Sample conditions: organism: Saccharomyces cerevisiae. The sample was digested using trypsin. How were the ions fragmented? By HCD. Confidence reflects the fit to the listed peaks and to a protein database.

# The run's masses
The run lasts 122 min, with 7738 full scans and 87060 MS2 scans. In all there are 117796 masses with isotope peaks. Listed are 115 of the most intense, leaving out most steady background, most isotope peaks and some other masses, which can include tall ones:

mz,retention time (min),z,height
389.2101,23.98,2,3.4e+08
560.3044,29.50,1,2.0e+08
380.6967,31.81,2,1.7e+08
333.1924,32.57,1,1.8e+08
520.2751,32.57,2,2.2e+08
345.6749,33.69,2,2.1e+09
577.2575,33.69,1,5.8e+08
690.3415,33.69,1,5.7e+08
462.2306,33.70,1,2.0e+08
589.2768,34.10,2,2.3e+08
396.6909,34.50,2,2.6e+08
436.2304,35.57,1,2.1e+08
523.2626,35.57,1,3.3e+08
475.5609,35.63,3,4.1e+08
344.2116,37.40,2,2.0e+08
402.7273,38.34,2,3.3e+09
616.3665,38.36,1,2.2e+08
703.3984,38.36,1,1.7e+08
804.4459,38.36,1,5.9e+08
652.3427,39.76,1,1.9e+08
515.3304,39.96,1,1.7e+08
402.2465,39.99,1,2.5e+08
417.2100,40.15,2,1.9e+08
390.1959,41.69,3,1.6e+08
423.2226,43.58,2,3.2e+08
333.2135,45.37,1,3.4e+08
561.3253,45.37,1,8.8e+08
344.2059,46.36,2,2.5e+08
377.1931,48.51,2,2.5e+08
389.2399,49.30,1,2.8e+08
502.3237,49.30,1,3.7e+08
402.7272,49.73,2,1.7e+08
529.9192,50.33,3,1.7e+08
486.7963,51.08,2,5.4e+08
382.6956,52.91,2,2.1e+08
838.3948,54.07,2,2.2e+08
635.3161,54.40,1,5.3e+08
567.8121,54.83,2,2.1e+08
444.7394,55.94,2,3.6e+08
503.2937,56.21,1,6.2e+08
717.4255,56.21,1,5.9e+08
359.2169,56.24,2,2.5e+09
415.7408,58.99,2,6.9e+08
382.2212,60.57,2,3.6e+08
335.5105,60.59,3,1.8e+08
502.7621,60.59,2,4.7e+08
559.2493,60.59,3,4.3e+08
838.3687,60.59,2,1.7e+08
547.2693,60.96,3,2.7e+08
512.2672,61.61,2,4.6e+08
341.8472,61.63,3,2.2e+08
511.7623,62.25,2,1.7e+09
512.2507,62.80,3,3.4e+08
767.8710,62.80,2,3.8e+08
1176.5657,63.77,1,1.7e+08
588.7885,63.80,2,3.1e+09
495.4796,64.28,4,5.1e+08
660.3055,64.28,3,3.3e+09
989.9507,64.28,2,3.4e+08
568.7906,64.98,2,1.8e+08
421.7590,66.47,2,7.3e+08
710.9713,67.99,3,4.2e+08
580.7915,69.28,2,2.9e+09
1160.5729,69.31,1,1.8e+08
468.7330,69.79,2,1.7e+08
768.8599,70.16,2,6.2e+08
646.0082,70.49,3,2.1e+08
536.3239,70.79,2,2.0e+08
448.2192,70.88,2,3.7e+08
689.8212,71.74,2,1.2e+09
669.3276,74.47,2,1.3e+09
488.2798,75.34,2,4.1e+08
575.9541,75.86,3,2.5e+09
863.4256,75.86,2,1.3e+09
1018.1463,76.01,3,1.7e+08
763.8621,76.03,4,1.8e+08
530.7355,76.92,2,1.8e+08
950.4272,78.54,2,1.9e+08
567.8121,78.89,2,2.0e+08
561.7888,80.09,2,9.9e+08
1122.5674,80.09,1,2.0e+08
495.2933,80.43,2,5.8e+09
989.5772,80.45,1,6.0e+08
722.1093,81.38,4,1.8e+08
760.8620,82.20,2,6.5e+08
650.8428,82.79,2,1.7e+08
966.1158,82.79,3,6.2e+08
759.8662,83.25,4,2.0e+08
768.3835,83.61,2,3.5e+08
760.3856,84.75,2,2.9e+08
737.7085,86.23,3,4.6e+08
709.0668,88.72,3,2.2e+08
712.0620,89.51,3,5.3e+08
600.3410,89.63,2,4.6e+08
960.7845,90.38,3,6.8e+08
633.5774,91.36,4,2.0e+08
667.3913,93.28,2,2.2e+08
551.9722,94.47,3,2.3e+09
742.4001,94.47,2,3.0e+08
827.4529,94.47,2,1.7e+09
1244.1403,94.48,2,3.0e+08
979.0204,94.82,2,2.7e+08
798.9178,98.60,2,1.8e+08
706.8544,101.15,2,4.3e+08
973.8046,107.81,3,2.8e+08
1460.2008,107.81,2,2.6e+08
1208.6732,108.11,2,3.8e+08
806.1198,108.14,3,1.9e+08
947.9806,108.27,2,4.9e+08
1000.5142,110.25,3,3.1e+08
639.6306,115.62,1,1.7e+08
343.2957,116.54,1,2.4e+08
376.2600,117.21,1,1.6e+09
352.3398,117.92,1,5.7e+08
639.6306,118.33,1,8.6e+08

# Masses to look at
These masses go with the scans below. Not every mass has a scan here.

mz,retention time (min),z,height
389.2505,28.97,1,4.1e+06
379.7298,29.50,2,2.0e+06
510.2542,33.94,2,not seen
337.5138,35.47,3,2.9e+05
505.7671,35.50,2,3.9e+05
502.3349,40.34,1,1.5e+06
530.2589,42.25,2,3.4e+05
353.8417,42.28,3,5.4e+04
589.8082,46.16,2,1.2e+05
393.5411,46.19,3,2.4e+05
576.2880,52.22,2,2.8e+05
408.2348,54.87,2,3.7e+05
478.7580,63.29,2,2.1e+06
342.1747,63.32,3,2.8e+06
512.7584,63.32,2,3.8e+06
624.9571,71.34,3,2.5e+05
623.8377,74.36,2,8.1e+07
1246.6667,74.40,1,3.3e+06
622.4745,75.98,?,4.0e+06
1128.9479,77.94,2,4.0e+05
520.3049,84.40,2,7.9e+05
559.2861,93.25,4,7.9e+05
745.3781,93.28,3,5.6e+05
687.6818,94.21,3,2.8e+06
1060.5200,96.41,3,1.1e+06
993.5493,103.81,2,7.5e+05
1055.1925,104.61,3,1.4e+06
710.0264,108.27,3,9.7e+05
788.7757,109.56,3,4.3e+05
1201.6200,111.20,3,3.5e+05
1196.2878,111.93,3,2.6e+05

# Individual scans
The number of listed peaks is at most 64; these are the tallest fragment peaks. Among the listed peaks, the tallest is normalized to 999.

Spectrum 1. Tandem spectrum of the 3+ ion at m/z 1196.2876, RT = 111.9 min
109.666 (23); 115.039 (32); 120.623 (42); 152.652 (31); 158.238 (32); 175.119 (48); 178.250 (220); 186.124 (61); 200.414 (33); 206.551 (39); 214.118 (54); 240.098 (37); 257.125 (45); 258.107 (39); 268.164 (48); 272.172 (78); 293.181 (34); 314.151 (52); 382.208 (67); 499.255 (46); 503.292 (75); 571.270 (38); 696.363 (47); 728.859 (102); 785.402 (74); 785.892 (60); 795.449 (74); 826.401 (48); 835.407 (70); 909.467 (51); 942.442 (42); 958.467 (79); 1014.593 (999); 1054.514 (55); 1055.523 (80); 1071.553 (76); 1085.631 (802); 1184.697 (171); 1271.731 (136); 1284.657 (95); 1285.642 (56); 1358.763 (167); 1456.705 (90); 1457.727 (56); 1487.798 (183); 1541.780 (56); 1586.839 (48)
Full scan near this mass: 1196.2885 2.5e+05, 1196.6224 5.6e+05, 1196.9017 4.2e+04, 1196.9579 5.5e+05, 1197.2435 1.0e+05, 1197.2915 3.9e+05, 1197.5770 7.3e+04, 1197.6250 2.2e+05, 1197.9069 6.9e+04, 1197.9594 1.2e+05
Peptide: NVPGINSLNFDIEQQIMSVESSVAPSTIINTLR (90%)
Interpreted peaks: 175.12: y1 | 186.12: a2 | 214.12: b2 | 240.10: int EQ-H2O | 257.13: int QQ | 258.11: int EQ | 268.16: int PGI | 382.21: int PGIN | 503.29: y4 | 1014.59: y9 | 1085.63: y10 | 1184.70: y11 | 1271.73: y12 | 1284.66: b12 | 1358.76: y13 | 1487.80: y14

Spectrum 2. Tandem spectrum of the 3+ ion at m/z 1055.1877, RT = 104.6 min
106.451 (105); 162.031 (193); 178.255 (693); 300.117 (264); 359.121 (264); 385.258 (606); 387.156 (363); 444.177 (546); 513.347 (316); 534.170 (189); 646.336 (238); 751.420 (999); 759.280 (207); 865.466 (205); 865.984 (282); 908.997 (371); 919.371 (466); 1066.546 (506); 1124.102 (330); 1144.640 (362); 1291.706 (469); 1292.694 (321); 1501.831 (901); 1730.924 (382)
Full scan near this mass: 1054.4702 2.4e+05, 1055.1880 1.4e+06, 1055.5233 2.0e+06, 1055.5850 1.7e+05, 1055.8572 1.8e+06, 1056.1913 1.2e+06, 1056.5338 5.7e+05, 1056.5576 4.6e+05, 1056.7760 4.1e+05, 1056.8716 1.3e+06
Peptide: (ac)-TSSSGVDNEISLDSPMPIFNESSTLKPIR (90%)
Interpreted peaks: 300.12: b3-H2O | 359.12: int DNE | 385.26: y3 | 387.16: b4-H2O | 444.18: b5-H2O | 513.35: y4 | 751.42: y13^2 | 865.47: y15^2 | 909.00: y16^2 | 919.37: b9 | 1066.55: y19^2 | 1144.64: y10 | 1291.71: y11 | 1501.83: y13

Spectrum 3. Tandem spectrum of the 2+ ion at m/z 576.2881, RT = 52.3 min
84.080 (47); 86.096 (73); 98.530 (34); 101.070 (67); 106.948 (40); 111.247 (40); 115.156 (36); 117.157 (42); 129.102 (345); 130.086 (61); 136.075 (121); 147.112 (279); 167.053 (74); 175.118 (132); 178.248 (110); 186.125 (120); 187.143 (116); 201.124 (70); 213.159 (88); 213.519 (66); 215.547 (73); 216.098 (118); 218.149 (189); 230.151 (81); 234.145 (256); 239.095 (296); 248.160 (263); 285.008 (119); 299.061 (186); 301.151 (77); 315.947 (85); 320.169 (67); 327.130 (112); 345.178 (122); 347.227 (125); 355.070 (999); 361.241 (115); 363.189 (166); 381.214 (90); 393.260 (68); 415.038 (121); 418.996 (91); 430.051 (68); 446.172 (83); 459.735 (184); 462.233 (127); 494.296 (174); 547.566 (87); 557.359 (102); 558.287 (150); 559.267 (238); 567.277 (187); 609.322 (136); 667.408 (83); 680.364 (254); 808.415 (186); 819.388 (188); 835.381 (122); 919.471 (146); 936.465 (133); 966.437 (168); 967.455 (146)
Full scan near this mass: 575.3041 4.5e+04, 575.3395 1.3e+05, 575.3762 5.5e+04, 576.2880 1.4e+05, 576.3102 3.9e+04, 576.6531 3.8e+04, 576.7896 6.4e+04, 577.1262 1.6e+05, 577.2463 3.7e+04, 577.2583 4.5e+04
Peptide: TNQQADLYAK (99%)
Interpreted peaks: 84.08: Imm-K-NH3 | 86.10: Imm-L/I | 101.07: Imm-Q | 129.10: y1-H2O | 130.09: y1-NH3 | 136.08: Imm-Y | 147.11: y1 | 201.12: y2-NH3 | 216.10: b2 | 218.15: y2 | 327.13: b3-NH3 | 381.21: y3 | 459.74: y8-H2O^2 | 494.30: y4 | 567.28: parent-H2O^2 | 609.32: y5 | 680.36: y6 | 808.42: y7

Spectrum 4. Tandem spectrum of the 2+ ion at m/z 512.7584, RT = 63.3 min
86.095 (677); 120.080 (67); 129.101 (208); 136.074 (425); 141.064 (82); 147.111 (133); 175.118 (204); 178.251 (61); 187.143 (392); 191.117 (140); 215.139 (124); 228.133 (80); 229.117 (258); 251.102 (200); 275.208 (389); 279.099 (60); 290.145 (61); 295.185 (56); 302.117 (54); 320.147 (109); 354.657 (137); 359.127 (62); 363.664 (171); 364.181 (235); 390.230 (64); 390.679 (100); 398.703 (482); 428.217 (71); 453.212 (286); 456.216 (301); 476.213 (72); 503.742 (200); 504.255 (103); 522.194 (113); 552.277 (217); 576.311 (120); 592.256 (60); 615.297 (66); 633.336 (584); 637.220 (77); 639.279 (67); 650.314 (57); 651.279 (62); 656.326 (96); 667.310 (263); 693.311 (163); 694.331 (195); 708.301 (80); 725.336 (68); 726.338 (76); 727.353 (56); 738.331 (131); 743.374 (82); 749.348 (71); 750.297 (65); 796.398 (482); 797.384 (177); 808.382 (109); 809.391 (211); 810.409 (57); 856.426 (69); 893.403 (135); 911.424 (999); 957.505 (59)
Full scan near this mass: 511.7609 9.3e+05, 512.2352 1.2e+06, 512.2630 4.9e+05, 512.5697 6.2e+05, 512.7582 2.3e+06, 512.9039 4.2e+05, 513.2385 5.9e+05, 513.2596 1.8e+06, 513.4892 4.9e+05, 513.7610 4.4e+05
Peptide: LN(deam)YGWDKK (99%)
Interpreted peaks: 86.10: Imm-L/I | 129.10: y1-H2O | 136.07: Imm-Y | 147.11: y1 | 229.12: b2 | 251.10: int N(deam)Y-CO | 275.21: y2 | 279.10: int N(deam)Y | 364.18: a3 | 390.23: y3 | 398.70: y6^2 | 456.22: y7^2 | 522.19: int N(deam)YGW | 576.31: y4 | 633.34: y5 | 796.40: y6 | 893.40: y7-H2O | 911.42: y7

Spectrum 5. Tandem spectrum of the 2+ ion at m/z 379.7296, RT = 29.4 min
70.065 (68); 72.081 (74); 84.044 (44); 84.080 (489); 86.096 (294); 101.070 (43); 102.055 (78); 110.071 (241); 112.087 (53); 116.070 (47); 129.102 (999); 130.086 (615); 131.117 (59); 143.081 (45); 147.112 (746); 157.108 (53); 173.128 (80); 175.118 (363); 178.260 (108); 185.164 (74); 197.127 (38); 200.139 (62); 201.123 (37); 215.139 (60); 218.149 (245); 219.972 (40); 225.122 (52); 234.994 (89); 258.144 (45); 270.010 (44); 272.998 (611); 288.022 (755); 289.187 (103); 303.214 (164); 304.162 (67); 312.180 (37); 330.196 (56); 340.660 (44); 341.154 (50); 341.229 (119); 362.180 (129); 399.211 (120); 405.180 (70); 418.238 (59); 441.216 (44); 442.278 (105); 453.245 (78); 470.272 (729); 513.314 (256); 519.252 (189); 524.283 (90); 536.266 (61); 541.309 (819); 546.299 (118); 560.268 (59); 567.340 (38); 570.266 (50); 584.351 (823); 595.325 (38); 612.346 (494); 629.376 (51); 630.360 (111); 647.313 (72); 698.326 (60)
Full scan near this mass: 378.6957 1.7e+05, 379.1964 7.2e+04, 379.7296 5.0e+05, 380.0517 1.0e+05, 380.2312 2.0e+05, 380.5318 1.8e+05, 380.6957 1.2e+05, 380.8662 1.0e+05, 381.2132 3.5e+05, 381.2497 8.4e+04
Peptide: RLAEAAK (90%)
Interpreted peaks: 84.04: Imm-E-H2O | 84.08: Imm-K-NH3 | 86.10: Imm-L/I | 102.06: Imm-E | 112.09: Imm-R-NH3 | 129.10: y1-H2O | 130.09: y1-NH3 | 143.08: int AA | 147.11: y1 | 200.14: y2-H2O | 201.12: y2-NH3 | 218.15: y2 | 289.19: y3 | 341.23: b3 | 442.28: a4 | 453.25: b4-NH3 | 470.27: b4 | 513.31: a5 | 524.28: b5-NH3 | 541.31: b5 | 584.35: a6 | 595.33: b6-NH3 | 612.35: b6

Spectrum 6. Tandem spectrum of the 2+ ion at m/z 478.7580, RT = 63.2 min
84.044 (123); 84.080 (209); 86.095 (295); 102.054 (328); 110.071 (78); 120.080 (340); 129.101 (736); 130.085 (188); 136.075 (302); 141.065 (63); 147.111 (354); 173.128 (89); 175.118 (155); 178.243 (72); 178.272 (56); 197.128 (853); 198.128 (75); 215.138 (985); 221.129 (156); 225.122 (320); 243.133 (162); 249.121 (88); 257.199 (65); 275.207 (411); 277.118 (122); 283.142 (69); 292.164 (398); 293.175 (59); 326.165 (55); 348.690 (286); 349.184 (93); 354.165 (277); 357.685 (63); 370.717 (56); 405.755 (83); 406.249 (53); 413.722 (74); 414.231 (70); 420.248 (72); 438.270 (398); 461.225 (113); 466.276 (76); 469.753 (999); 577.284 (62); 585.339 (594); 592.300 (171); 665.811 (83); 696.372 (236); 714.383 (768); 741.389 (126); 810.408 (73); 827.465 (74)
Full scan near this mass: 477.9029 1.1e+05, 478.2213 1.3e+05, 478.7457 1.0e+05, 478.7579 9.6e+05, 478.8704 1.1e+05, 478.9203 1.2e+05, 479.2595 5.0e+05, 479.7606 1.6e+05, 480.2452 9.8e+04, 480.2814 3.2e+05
Peptide: ELEFYKK (99%)
Interpreted peaks: 84.04: Imm-E-H2O | 84.08: Imm-K-NH3 | 86.10: Imm-L/I | 102.05: a1 | 120.08: Imm-F | 129.10: y1-H2O | 130.09: y1-NH3 | 136.08: Imm-Y | 147.11: y1 | 215.14: a2 | 225.12: b2-H2O | 243.13: b2 | 249.12: int EF-CO | 257.20: y2-H2O | 275.21: y2 | 277.12: int EF | 292.16: int YK | 293.18: y4^2 | 348.69: y5-H2O^2 | 349.18: y5-NH3^2 | 354.17: b3-H2O | 414.23: y6^2 | 438.27: y3 | 469.75: parent-H2O^2 | 585.34: y4 | 696.37: y5-H2O | 714.38: y5 | 810.41: b6 | 827.47: y6

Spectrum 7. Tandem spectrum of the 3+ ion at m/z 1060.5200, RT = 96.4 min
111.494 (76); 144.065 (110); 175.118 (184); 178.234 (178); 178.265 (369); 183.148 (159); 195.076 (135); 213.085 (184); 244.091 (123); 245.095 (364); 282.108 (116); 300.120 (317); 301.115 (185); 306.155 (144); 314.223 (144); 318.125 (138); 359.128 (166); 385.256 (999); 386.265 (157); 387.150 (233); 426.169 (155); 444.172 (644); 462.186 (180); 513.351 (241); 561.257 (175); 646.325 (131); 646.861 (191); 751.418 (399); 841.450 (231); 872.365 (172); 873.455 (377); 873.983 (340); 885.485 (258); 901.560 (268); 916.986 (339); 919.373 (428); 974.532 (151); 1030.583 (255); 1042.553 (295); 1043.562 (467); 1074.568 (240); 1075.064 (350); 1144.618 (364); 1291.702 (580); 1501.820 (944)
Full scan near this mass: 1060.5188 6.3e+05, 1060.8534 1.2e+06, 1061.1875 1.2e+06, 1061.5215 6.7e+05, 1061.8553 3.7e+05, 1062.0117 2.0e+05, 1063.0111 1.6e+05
Relative to scan 2, this peptide measures about 16.00 Da heavier. Shared peaks include that scan's b9, y3, y4, y10, y11, y13 and y13^2. Shifted by that mass, divided by the ion's charge: that scan's y15^2 to 873.46, y16^2 to 916.99, y19^2 to 1074.57.
Peptide: (ac)-TSSSGVDNEISLDSPM(ox)PIFNESSTLKPIR (99%)
Interpreted peaks: 144.07: b1 | 175.12: y1 | 213.09: b2-H2O | 244.09: int NE | 245.10: int PM(ox) | 300.12: b3-H2O | 318.13: b3 | 385.26: y3 | 387.15: b4-H2O | 444.17: b5-H2O | 462.19: b5 | 513.35: y4 | 561.26: b6 | 751.42: y13^2 | 873.46: y15^2 | 901.56: y8 | 916.99: y16^2 | 919.37: b9 | 1030.58: y9 | 1042.55: y19-CH4SO^2 | 1074.57: y19^2 | 1075.06: y19^2 iso1 | 1144.62: y10 | 1291.70: y11 | 1501.82: y13

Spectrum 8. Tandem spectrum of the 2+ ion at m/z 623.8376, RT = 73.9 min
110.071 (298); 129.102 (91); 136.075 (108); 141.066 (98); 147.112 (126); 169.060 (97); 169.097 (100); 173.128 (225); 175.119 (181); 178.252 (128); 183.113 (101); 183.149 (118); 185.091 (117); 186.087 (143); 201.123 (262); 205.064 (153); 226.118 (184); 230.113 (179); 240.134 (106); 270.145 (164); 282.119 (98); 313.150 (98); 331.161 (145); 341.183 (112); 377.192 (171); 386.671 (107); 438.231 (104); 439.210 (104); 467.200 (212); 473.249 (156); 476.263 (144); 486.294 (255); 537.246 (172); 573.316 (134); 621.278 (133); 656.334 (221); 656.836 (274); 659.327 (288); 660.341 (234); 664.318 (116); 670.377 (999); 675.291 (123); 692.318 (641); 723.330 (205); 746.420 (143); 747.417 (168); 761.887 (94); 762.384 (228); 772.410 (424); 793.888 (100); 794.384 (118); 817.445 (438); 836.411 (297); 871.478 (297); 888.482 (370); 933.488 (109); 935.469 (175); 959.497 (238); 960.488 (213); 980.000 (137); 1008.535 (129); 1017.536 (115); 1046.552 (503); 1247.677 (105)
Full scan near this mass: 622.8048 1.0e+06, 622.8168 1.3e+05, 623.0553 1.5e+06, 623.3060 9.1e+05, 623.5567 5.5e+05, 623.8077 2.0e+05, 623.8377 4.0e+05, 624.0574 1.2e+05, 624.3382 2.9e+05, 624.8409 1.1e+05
Peptide: VTSAAFPSPIEK (99%)
Interpreted peaks: 129.10: y1-H2O | 147.11: y1 | 173.13: a2 | 183.11: b2-H2O | 201.12: b2 | 230.11: int SAA | 270.15: b3-H2O | 331.16: int TSAA | 341.18: b4-H2O | 486.29: y4 | 656.33: b7-H2O | 670.38: y6 | 817.45: y7 | 888.48: y8 | 1046.55: y10

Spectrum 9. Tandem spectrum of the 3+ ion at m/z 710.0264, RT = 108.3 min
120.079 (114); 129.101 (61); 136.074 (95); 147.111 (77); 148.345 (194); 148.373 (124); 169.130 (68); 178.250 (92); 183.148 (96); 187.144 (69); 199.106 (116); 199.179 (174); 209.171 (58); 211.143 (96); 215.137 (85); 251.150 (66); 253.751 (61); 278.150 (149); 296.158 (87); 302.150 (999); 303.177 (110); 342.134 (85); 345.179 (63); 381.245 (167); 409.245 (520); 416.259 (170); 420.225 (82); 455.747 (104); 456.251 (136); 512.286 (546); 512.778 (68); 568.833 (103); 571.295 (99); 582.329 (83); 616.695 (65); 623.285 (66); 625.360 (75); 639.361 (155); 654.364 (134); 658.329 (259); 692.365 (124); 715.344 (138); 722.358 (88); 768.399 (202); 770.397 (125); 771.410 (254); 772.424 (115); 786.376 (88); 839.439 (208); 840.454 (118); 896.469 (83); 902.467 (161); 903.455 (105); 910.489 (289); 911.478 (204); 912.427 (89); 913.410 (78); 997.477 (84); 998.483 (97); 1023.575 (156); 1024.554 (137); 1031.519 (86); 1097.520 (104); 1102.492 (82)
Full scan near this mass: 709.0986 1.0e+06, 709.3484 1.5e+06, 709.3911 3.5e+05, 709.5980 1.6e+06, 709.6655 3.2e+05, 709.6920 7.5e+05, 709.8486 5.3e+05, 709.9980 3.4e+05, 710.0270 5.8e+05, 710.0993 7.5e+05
Peptide: KSPSSVEPVADM(ox)LMGLFFR with an M+1 precursor (60%)
Interpreted peaks: 120.08: Imm-F | 199.11: b2-NH3 | 296.16: b3-NH3 | 456.25: b9^2 | 582.33: y4 | 639.36: y5 | 658.33: y11^2 | 770.40: y6 | 903.46: b17^2 | 911.48: b9

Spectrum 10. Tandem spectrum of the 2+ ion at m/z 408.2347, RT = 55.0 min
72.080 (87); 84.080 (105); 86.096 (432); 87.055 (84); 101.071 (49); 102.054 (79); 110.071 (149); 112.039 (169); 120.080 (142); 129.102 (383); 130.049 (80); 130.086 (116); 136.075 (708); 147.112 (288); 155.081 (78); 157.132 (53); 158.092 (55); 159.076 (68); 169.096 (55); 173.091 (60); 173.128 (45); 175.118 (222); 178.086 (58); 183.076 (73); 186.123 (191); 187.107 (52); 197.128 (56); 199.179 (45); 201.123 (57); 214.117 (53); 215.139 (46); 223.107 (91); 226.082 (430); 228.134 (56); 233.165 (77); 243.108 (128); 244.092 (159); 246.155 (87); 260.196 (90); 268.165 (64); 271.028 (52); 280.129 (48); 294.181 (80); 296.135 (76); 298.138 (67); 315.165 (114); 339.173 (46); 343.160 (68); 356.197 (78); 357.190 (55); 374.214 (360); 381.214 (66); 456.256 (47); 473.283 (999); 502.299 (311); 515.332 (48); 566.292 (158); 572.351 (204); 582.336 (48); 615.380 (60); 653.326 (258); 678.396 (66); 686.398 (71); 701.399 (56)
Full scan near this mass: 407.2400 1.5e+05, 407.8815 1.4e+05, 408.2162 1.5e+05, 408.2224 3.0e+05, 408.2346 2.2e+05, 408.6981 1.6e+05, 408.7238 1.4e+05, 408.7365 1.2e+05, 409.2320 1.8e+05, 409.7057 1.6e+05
Peptide: EAIGNAIK (95%)
Interpreted peaks: 84.08: Imm-K-NH3 | 86.10: Imm-L/I | 87.06: Imm-N | 102.05: a1 | 129.10: y1-H2O | 130.09: y1-NH3 | 147.11: y1 | 173.09: a2 | 183.08: b2-H2O | 260.20: y2 | 502.30: y5 | 615.38: y6

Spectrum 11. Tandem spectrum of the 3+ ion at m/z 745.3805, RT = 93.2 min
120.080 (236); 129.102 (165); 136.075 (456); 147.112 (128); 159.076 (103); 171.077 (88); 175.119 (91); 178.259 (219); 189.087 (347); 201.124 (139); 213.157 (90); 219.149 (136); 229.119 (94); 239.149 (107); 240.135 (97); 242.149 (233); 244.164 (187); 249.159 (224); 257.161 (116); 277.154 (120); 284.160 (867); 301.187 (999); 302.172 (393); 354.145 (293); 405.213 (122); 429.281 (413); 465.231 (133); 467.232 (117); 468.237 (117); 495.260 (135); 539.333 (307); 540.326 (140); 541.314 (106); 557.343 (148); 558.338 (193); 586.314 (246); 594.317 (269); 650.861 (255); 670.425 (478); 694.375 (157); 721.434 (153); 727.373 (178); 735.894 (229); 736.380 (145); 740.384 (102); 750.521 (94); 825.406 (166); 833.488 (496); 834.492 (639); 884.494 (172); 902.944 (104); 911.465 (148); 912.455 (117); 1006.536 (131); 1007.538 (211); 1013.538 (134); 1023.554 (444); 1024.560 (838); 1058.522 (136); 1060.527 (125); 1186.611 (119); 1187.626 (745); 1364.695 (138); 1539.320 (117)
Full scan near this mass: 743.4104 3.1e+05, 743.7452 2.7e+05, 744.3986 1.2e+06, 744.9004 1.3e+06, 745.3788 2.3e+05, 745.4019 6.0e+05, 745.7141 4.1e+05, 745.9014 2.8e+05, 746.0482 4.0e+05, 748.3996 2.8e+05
Peptide: SAADKIPGGNFYEYLINHPK (99%)
Interpreted peaks: 120.08: Imm-F | 129.10: y1-H2O | 136.08: Imm-Y | 147.11: y1 | 159.08: b2 | 244.16: y2 | 495.26: y4 | 586.31: b6 | 721.43: y6 | 740.38: b8 | 884.49: y7 | 911.47: b10 | 1013.54: y8 | 1058.52: b11

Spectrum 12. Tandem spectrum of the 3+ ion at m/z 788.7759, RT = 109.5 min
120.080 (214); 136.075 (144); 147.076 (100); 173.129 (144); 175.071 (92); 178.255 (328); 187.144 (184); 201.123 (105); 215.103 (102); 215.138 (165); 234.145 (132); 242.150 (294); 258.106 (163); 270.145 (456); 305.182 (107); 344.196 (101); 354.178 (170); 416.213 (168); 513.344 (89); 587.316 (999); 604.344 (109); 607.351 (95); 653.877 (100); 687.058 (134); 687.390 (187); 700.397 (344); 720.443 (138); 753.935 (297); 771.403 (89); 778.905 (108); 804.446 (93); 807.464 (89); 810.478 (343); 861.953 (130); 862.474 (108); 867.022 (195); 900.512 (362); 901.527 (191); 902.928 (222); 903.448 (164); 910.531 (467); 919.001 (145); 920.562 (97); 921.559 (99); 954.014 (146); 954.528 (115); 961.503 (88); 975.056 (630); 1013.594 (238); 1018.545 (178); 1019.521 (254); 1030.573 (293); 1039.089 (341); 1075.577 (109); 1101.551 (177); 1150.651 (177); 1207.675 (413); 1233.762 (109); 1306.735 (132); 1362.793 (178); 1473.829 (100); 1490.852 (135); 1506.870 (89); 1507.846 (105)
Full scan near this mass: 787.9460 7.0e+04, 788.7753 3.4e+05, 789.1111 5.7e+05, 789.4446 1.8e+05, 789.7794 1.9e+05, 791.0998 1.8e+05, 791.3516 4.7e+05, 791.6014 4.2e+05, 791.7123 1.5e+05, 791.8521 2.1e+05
Peptide: SSIQESLLSLVGHLSILPQQSK (99%)
Interpreted peaks: 147.08: a2 | 173.13: int SI-CO | 175.07: b2 | 201.12: int SI | 234.15: y2 | 242.15: int IQ | 258.11: int QE | 270.15: b3-H2O | 344.20: y3-H2O | 354.18: int PQQ | 416.21: b4 | 587.32: y5 | 604.34: y11^2 | 653.88: y12^2 | 700.40: y6 | 753.94: y14^2 | 810.48: y15^2 | 867.02: y16^2 | 900.51: y8 | 901.53: y17-H2O^2 | 910.53: y17^2 | 975.06: y18^2 | 1013.59: y9 | 1030.57: y19-NH3^2 | 1039.09: y19^2 | 1150.65: y10 | 1207.68: y11 | 1306.74: y12 | 1506.87: y14

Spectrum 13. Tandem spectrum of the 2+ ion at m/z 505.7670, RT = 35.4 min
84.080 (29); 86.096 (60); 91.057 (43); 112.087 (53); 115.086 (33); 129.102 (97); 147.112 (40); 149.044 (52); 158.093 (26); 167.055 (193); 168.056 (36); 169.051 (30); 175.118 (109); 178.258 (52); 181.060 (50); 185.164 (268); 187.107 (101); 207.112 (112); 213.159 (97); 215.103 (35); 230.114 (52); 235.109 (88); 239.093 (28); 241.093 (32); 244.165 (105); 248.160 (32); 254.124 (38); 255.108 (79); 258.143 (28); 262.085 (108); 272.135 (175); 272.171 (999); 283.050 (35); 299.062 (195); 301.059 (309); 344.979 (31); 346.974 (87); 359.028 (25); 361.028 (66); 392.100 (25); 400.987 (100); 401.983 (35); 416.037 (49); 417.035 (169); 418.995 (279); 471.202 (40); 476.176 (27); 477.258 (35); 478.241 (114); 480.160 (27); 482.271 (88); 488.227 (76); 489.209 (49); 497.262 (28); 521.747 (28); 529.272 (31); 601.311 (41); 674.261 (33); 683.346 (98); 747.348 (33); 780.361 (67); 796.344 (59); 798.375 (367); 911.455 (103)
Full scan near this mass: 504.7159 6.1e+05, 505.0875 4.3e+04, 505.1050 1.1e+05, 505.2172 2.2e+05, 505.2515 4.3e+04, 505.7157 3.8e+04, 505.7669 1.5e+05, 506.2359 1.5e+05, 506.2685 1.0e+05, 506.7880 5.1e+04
Peptide: VLDSNPHTK (99%)
Interpreted peaks: 84.08: Imm-K-NH3 | 86.10: Imm-L/I | 129.10: y1-H2O | 147.11: y1 | 185.16: a2 | 213.16: b2 | 248.16: y2 | 482.27: y4 | 683.35: y6 | 780.36: y7-H2O | 798.38: y7 | 911.46: y8

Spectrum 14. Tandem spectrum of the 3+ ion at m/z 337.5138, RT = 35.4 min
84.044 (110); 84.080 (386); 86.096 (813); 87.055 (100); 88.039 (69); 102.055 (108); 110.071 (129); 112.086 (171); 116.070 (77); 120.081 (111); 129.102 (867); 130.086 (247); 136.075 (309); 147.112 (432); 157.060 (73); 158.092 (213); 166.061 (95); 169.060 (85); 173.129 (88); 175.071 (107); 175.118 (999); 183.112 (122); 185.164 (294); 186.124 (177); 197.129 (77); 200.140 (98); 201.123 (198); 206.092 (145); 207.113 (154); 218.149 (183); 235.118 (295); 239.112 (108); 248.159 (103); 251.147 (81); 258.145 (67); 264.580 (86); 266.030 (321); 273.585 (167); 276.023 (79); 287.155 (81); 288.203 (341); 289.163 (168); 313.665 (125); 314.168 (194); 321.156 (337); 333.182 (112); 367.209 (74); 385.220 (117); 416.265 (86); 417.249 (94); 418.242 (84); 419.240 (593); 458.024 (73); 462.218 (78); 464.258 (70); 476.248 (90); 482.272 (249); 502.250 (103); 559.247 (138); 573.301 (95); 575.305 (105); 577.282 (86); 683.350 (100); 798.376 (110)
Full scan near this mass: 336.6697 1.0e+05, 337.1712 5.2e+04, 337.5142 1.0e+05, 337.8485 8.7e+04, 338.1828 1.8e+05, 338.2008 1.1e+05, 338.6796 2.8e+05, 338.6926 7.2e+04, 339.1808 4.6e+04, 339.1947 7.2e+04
Same neutral mass as scan 13, in a different charge state and at about the same time. Recurring here: scan 13's y1, y2, y4, y6 and y7.
Peptide: VLDSNPHTK (99%)
Interpreted peaks: 84.08: Imm-K-NH3 | 86.10: Imm-L/I | 87.06: Imm-N | 88.04: Imm-D | 110.07: Imm-H | 116.07: y2-NH3^2 | 129.10: y1-H2O | 130.09: y1-NH3 | 147.11: y1 | 185.16: a2 | 248.16: y2 | 367.21: y3-H2O | 385.22: y3 | 464.26: y4-H2O | 482.27: y4 | 683.35: y6 | 798.38: y7

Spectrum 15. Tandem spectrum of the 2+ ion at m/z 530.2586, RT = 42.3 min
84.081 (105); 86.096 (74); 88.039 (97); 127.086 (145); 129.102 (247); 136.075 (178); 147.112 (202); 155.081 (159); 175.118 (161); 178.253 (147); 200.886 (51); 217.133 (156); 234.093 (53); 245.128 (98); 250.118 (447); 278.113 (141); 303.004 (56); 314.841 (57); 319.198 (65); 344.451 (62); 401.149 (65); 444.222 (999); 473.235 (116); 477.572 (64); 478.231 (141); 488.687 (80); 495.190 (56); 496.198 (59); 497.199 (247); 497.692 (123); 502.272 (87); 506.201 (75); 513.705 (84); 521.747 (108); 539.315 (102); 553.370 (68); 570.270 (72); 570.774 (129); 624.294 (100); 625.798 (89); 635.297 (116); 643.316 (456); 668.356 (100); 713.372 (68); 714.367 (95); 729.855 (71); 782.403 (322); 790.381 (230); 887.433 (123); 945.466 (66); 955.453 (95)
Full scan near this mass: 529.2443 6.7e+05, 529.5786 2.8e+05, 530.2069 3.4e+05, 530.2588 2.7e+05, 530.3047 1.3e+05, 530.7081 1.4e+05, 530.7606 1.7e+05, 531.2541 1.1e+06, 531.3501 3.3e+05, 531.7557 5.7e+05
Peptide: NYNEYTKK (98%)
Interpreted peaks: 84.08: Imm-K-NH3 | 129.10: y1-H2O | 136.08: Imm-Y | 147.11: y1 | 250.12: a2 | 278.11: b2 | 473.24: y7^2 | 521.75: parent-NH3^2 | 539.32: y4 | 668.36: y5 | 782.40: y6 | 945.47: y7

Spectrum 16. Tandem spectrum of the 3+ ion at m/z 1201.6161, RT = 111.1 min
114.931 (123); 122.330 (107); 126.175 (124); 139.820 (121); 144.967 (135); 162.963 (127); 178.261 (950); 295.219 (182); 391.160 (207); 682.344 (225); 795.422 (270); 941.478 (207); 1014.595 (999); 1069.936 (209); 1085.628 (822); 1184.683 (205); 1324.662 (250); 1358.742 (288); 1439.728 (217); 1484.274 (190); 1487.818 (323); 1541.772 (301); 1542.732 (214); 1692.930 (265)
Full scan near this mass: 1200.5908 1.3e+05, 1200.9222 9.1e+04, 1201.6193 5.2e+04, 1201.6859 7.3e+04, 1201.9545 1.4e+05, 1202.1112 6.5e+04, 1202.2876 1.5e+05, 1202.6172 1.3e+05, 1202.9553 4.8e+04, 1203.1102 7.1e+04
Compared with scan 1, the neutral mass is about 15.99 Da heavier. The peaks in common include that scan's y9, y10, y11, y13 and y14.
Peptide: NVPGINSLNFDIEQQIM(ox)SVESSVAPSTIINTLR (90%)
Interpreted peaks: 682.34: b7 | 795.42: b8 | 1014.60: y9 | 1085.63: y10 | 1184.68: y11 | 1358.74: y13 | 1487.82: y14 | 1541.77: b14

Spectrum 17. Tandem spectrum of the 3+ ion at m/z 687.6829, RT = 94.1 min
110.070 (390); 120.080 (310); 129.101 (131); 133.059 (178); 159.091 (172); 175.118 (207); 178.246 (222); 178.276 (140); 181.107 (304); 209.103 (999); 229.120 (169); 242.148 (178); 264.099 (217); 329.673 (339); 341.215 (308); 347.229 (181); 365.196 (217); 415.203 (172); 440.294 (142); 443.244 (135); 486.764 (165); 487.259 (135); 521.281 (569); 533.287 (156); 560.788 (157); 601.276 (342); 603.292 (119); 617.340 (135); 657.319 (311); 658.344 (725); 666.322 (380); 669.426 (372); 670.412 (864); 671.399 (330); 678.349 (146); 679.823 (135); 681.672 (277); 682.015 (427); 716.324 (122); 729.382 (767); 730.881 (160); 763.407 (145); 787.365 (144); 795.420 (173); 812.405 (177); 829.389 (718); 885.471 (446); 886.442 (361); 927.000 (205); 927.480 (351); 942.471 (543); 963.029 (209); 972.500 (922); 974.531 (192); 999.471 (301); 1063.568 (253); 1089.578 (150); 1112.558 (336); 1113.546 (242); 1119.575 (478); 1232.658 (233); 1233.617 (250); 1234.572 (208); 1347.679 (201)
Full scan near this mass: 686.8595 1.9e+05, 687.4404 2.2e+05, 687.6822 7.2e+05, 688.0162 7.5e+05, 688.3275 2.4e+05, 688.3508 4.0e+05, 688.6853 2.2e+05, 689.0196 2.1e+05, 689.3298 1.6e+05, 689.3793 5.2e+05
Peptide: HATYQLDLFSGVAHGFAAR (99%)
Interpreted peaks: 110.07: Imm-H | 120.08: Imm-F | 175.12: y1 | 181.11: a2 | 209.10: b2 | 229.12: int LD | 329.67: y6^2 | 365.20: y7^2 | 415.20: b7^2 | 443.24: y9^2 | 521.28: y5 | 601.28: b5 | 658.34: y6 | 681.67: parent-H2O^3 | 682.02: parent-NH3^3 | 729.38: y7 | 730.88: y14^2 | 829.39: b7 | 885.47: y9 | 942.47: b8 | 972.50: y10 | 1119.58: y11 | 1232.66: y12 | 1347.68: y13

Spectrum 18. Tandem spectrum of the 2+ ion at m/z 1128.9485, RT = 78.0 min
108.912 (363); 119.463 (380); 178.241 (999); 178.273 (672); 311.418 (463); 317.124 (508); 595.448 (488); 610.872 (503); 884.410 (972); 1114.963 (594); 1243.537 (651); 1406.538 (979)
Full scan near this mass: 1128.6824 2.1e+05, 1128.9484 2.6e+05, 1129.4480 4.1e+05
Peptide: NMAEEFEYDDEPDEQGNPK (60%)
Interpreted peaks: 317.12: b3 | 884.41: y8

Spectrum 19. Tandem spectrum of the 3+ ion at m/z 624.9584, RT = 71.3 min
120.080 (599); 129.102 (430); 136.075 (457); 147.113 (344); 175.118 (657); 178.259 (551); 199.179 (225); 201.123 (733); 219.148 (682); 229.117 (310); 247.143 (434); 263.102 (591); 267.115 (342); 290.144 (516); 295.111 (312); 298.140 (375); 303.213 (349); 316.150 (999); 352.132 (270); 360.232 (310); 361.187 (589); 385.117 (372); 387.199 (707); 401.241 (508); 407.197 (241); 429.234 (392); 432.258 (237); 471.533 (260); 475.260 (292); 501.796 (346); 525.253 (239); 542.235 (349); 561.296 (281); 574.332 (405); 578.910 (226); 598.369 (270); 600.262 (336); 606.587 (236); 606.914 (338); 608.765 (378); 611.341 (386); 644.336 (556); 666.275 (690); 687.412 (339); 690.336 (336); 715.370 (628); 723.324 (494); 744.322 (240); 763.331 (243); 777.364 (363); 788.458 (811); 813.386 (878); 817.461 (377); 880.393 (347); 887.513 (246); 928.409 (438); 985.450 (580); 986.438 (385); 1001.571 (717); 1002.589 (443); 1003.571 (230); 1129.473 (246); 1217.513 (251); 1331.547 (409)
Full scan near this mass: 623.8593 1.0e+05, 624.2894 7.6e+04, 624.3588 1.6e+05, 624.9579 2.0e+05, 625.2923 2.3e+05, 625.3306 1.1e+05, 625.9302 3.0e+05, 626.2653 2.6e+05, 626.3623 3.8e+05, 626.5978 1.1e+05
Peptide: ISDILDSGSGN(deam)GTIHDDR (98%)
Interpreted peaks: 175.12: y1 | 201.12: b2 | 263.10: y4-NH3^2 | 290.14: y2 | 298.14: b3-H2O | 316.15: b3 | 401.24: a4 | 407.20: y7^2 | 429.23: b4 | 542.24: y4 | 608.77: y12^2 | 666.28: y13^2 | 813.39: y7 | 880.39: y17^2 | 928.41: y8 | 1129.47: y11 | 1331.55: y13

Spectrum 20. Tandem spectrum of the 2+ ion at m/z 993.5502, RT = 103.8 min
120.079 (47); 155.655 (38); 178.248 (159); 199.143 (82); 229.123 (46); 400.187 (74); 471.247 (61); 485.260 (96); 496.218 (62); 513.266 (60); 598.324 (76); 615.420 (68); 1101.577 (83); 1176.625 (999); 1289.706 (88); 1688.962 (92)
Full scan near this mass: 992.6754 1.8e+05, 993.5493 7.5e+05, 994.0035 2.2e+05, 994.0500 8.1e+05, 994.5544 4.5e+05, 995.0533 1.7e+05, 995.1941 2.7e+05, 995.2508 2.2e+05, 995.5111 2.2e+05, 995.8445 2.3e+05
Peptide: VVVNGDLIPYEGDLIITR (60%)
Interpreted peaks: 199.14: b2 | 615.42: y5 | 1176.63: y10 | 1289.71: y11

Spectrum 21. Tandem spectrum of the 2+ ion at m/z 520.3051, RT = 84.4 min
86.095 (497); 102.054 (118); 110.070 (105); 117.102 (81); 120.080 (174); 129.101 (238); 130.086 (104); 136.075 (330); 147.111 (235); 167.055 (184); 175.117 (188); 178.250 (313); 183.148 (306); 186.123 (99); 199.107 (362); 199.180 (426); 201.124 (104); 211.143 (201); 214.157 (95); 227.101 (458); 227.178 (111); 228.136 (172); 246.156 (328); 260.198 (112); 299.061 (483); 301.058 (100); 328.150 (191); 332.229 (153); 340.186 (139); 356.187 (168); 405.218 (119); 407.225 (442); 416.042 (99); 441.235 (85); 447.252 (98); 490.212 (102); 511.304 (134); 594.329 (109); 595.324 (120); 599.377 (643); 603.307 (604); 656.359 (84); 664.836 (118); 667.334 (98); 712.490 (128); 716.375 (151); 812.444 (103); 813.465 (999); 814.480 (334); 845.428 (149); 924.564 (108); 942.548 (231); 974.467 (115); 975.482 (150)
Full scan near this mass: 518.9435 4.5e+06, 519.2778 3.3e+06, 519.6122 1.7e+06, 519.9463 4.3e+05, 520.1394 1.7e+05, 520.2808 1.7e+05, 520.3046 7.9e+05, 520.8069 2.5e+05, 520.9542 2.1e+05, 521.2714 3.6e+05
Peptide: PETIPEILK (99%)
Interpreted peaks: 86.10: Imm-L/I | 102.05: Imm-E | 129.10: y1-H2O | 130.09: y1-NH3 | 147.11: y1 | 199.11: a2 | 227.10: b2 | 260.20: y2 | 328.15: b3 | 340.19: int IPE | 441.24: b4 | 511.30: parent-H2O^2 | 599.38: y5 | 667.33: b6 | 942.55: y8

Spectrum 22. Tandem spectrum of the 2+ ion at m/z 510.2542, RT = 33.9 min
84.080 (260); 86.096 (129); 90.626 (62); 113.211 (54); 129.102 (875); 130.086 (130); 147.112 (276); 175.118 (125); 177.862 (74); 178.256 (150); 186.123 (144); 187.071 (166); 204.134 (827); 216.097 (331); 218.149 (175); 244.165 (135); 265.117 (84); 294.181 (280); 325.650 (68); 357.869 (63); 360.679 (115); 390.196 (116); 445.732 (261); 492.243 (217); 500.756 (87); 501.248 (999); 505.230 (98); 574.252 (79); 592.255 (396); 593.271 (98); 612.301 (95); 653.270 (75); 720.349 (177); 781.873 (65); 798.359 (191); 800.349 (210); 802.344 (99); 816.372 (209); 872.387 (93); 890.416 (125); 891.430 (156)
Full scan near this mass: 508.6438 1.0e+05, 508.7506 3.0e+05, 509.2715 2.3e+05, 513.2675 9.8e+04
Peptide: EGLKSDADGK (99%)
Interpreted peaks: 84.08: Imm-K-NH3 | 86.10: Imm-L/I | 129.10: y1-H2O | 130.09: y1-NH3 | 147.11: y1 | 186.12: y2-H2O | 187.07: b2 | 204.13: y2 | 360.68: y7^2 | 390.20: y4 | 445.73: y9^2 | 501.25: parent-H2O^2 | 574.25: y6-H2O | 592.26: y6 | 612.30: b6-H2O | 720.35: y7 | 798.36: b8-H2O | 816.37: b8

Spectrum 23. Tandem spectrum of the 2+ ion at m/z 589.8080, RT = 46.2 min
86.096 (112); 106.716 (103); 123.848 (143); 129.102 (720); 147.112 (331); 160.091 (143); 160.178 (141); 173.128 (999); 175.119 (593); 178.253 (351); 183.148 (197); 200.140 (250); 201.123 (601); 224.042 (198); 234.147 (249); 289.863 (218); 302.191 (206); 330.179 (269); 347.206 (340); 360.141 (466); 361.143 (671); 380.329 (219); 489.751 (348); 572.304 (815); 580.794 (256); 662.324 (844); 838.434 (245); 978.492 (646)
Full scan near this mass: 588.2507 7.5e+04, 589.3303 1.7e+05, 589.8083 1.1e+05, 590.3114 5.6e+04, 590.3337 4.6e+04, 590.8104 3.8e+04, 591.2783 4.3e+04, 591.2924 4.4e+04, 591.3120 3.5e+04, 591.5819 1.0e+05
Peptide: SISTKPEAMSK (90%)
Interpreted peaks: 86.10: Imm-L/I | 129.10: y1-H2O | 147.11: y1 | 173.13: a2 | 201.12: b2 | 234.15: y2 | 489.75: y9^2 | 580.79: parent-H2O^2 | 662.32: y6 | 978.49: y9

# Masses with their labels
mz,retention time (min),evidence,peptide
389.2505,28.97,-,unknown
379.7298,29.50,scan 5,RLAEAAK
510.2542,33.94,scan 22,EGLKSDADGK
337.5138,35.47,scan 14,VLDSNPHTK
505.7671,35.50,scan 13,VLDSNPHTK
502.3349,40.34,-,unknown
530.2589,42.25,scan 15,NYNEYTKK
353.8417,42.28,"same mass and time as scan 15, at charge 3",NYNEYTKK
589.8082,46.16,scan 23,SISTKPEAMSK
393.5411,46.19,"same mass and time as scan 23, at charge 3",SISTKPEAMSK
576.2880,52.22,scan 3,TNQQADLYAK
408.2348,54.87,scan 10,EAIGNAIK
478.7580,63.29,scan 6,ELEFYKK
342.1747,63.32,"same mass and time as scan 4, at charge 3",LN(deam)YGWDKK
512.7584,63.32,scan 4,LN(deam)YGWDKK
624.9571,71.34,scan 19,ISDILDSGSGN(deam)GTIHDDR
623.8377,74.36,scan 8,VTSAAFPSPIEK
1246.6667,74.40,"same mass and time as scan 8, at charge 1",VTSAAFPSPIEK
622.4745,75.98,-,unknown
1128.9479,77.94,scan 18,NMAEEFEYDDEPDEQGNPK (uncertain)
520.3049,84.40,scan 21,PETIPEILK
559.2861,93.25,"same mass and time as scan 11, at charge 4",SAADKIPGGNFYEYLINHPK
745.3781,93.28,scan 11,SAADKIPGGNFYEYLINHPK
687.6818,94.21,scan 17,HATYQLDLFSGVAHGFAAR
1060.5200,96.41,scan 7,(ac)-TSSSGVDNEISLDSPM(ox)PIFNESSTLKPIR
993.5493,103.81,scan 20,VVVNGDLIPYEGDLIITR (uncertain)
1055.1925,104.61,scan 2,(ac)-TSSSGVDNEISLDSPMPIFNESSTLKPIR
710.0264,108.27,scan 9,KSPSSVEPVADM(ox)LMGLFFR with an M+1 precursor (uncertain)
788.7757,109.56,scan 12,SSIQESLLSLVGHLSILPQQSK
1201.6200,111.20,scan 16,NVPGINSLNFDIEQQIM(ox)SVESSVAPSTIINTLR
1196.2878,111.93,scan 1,NVPGINSLNFDIEQQIMSVESSVAPSTIINTLR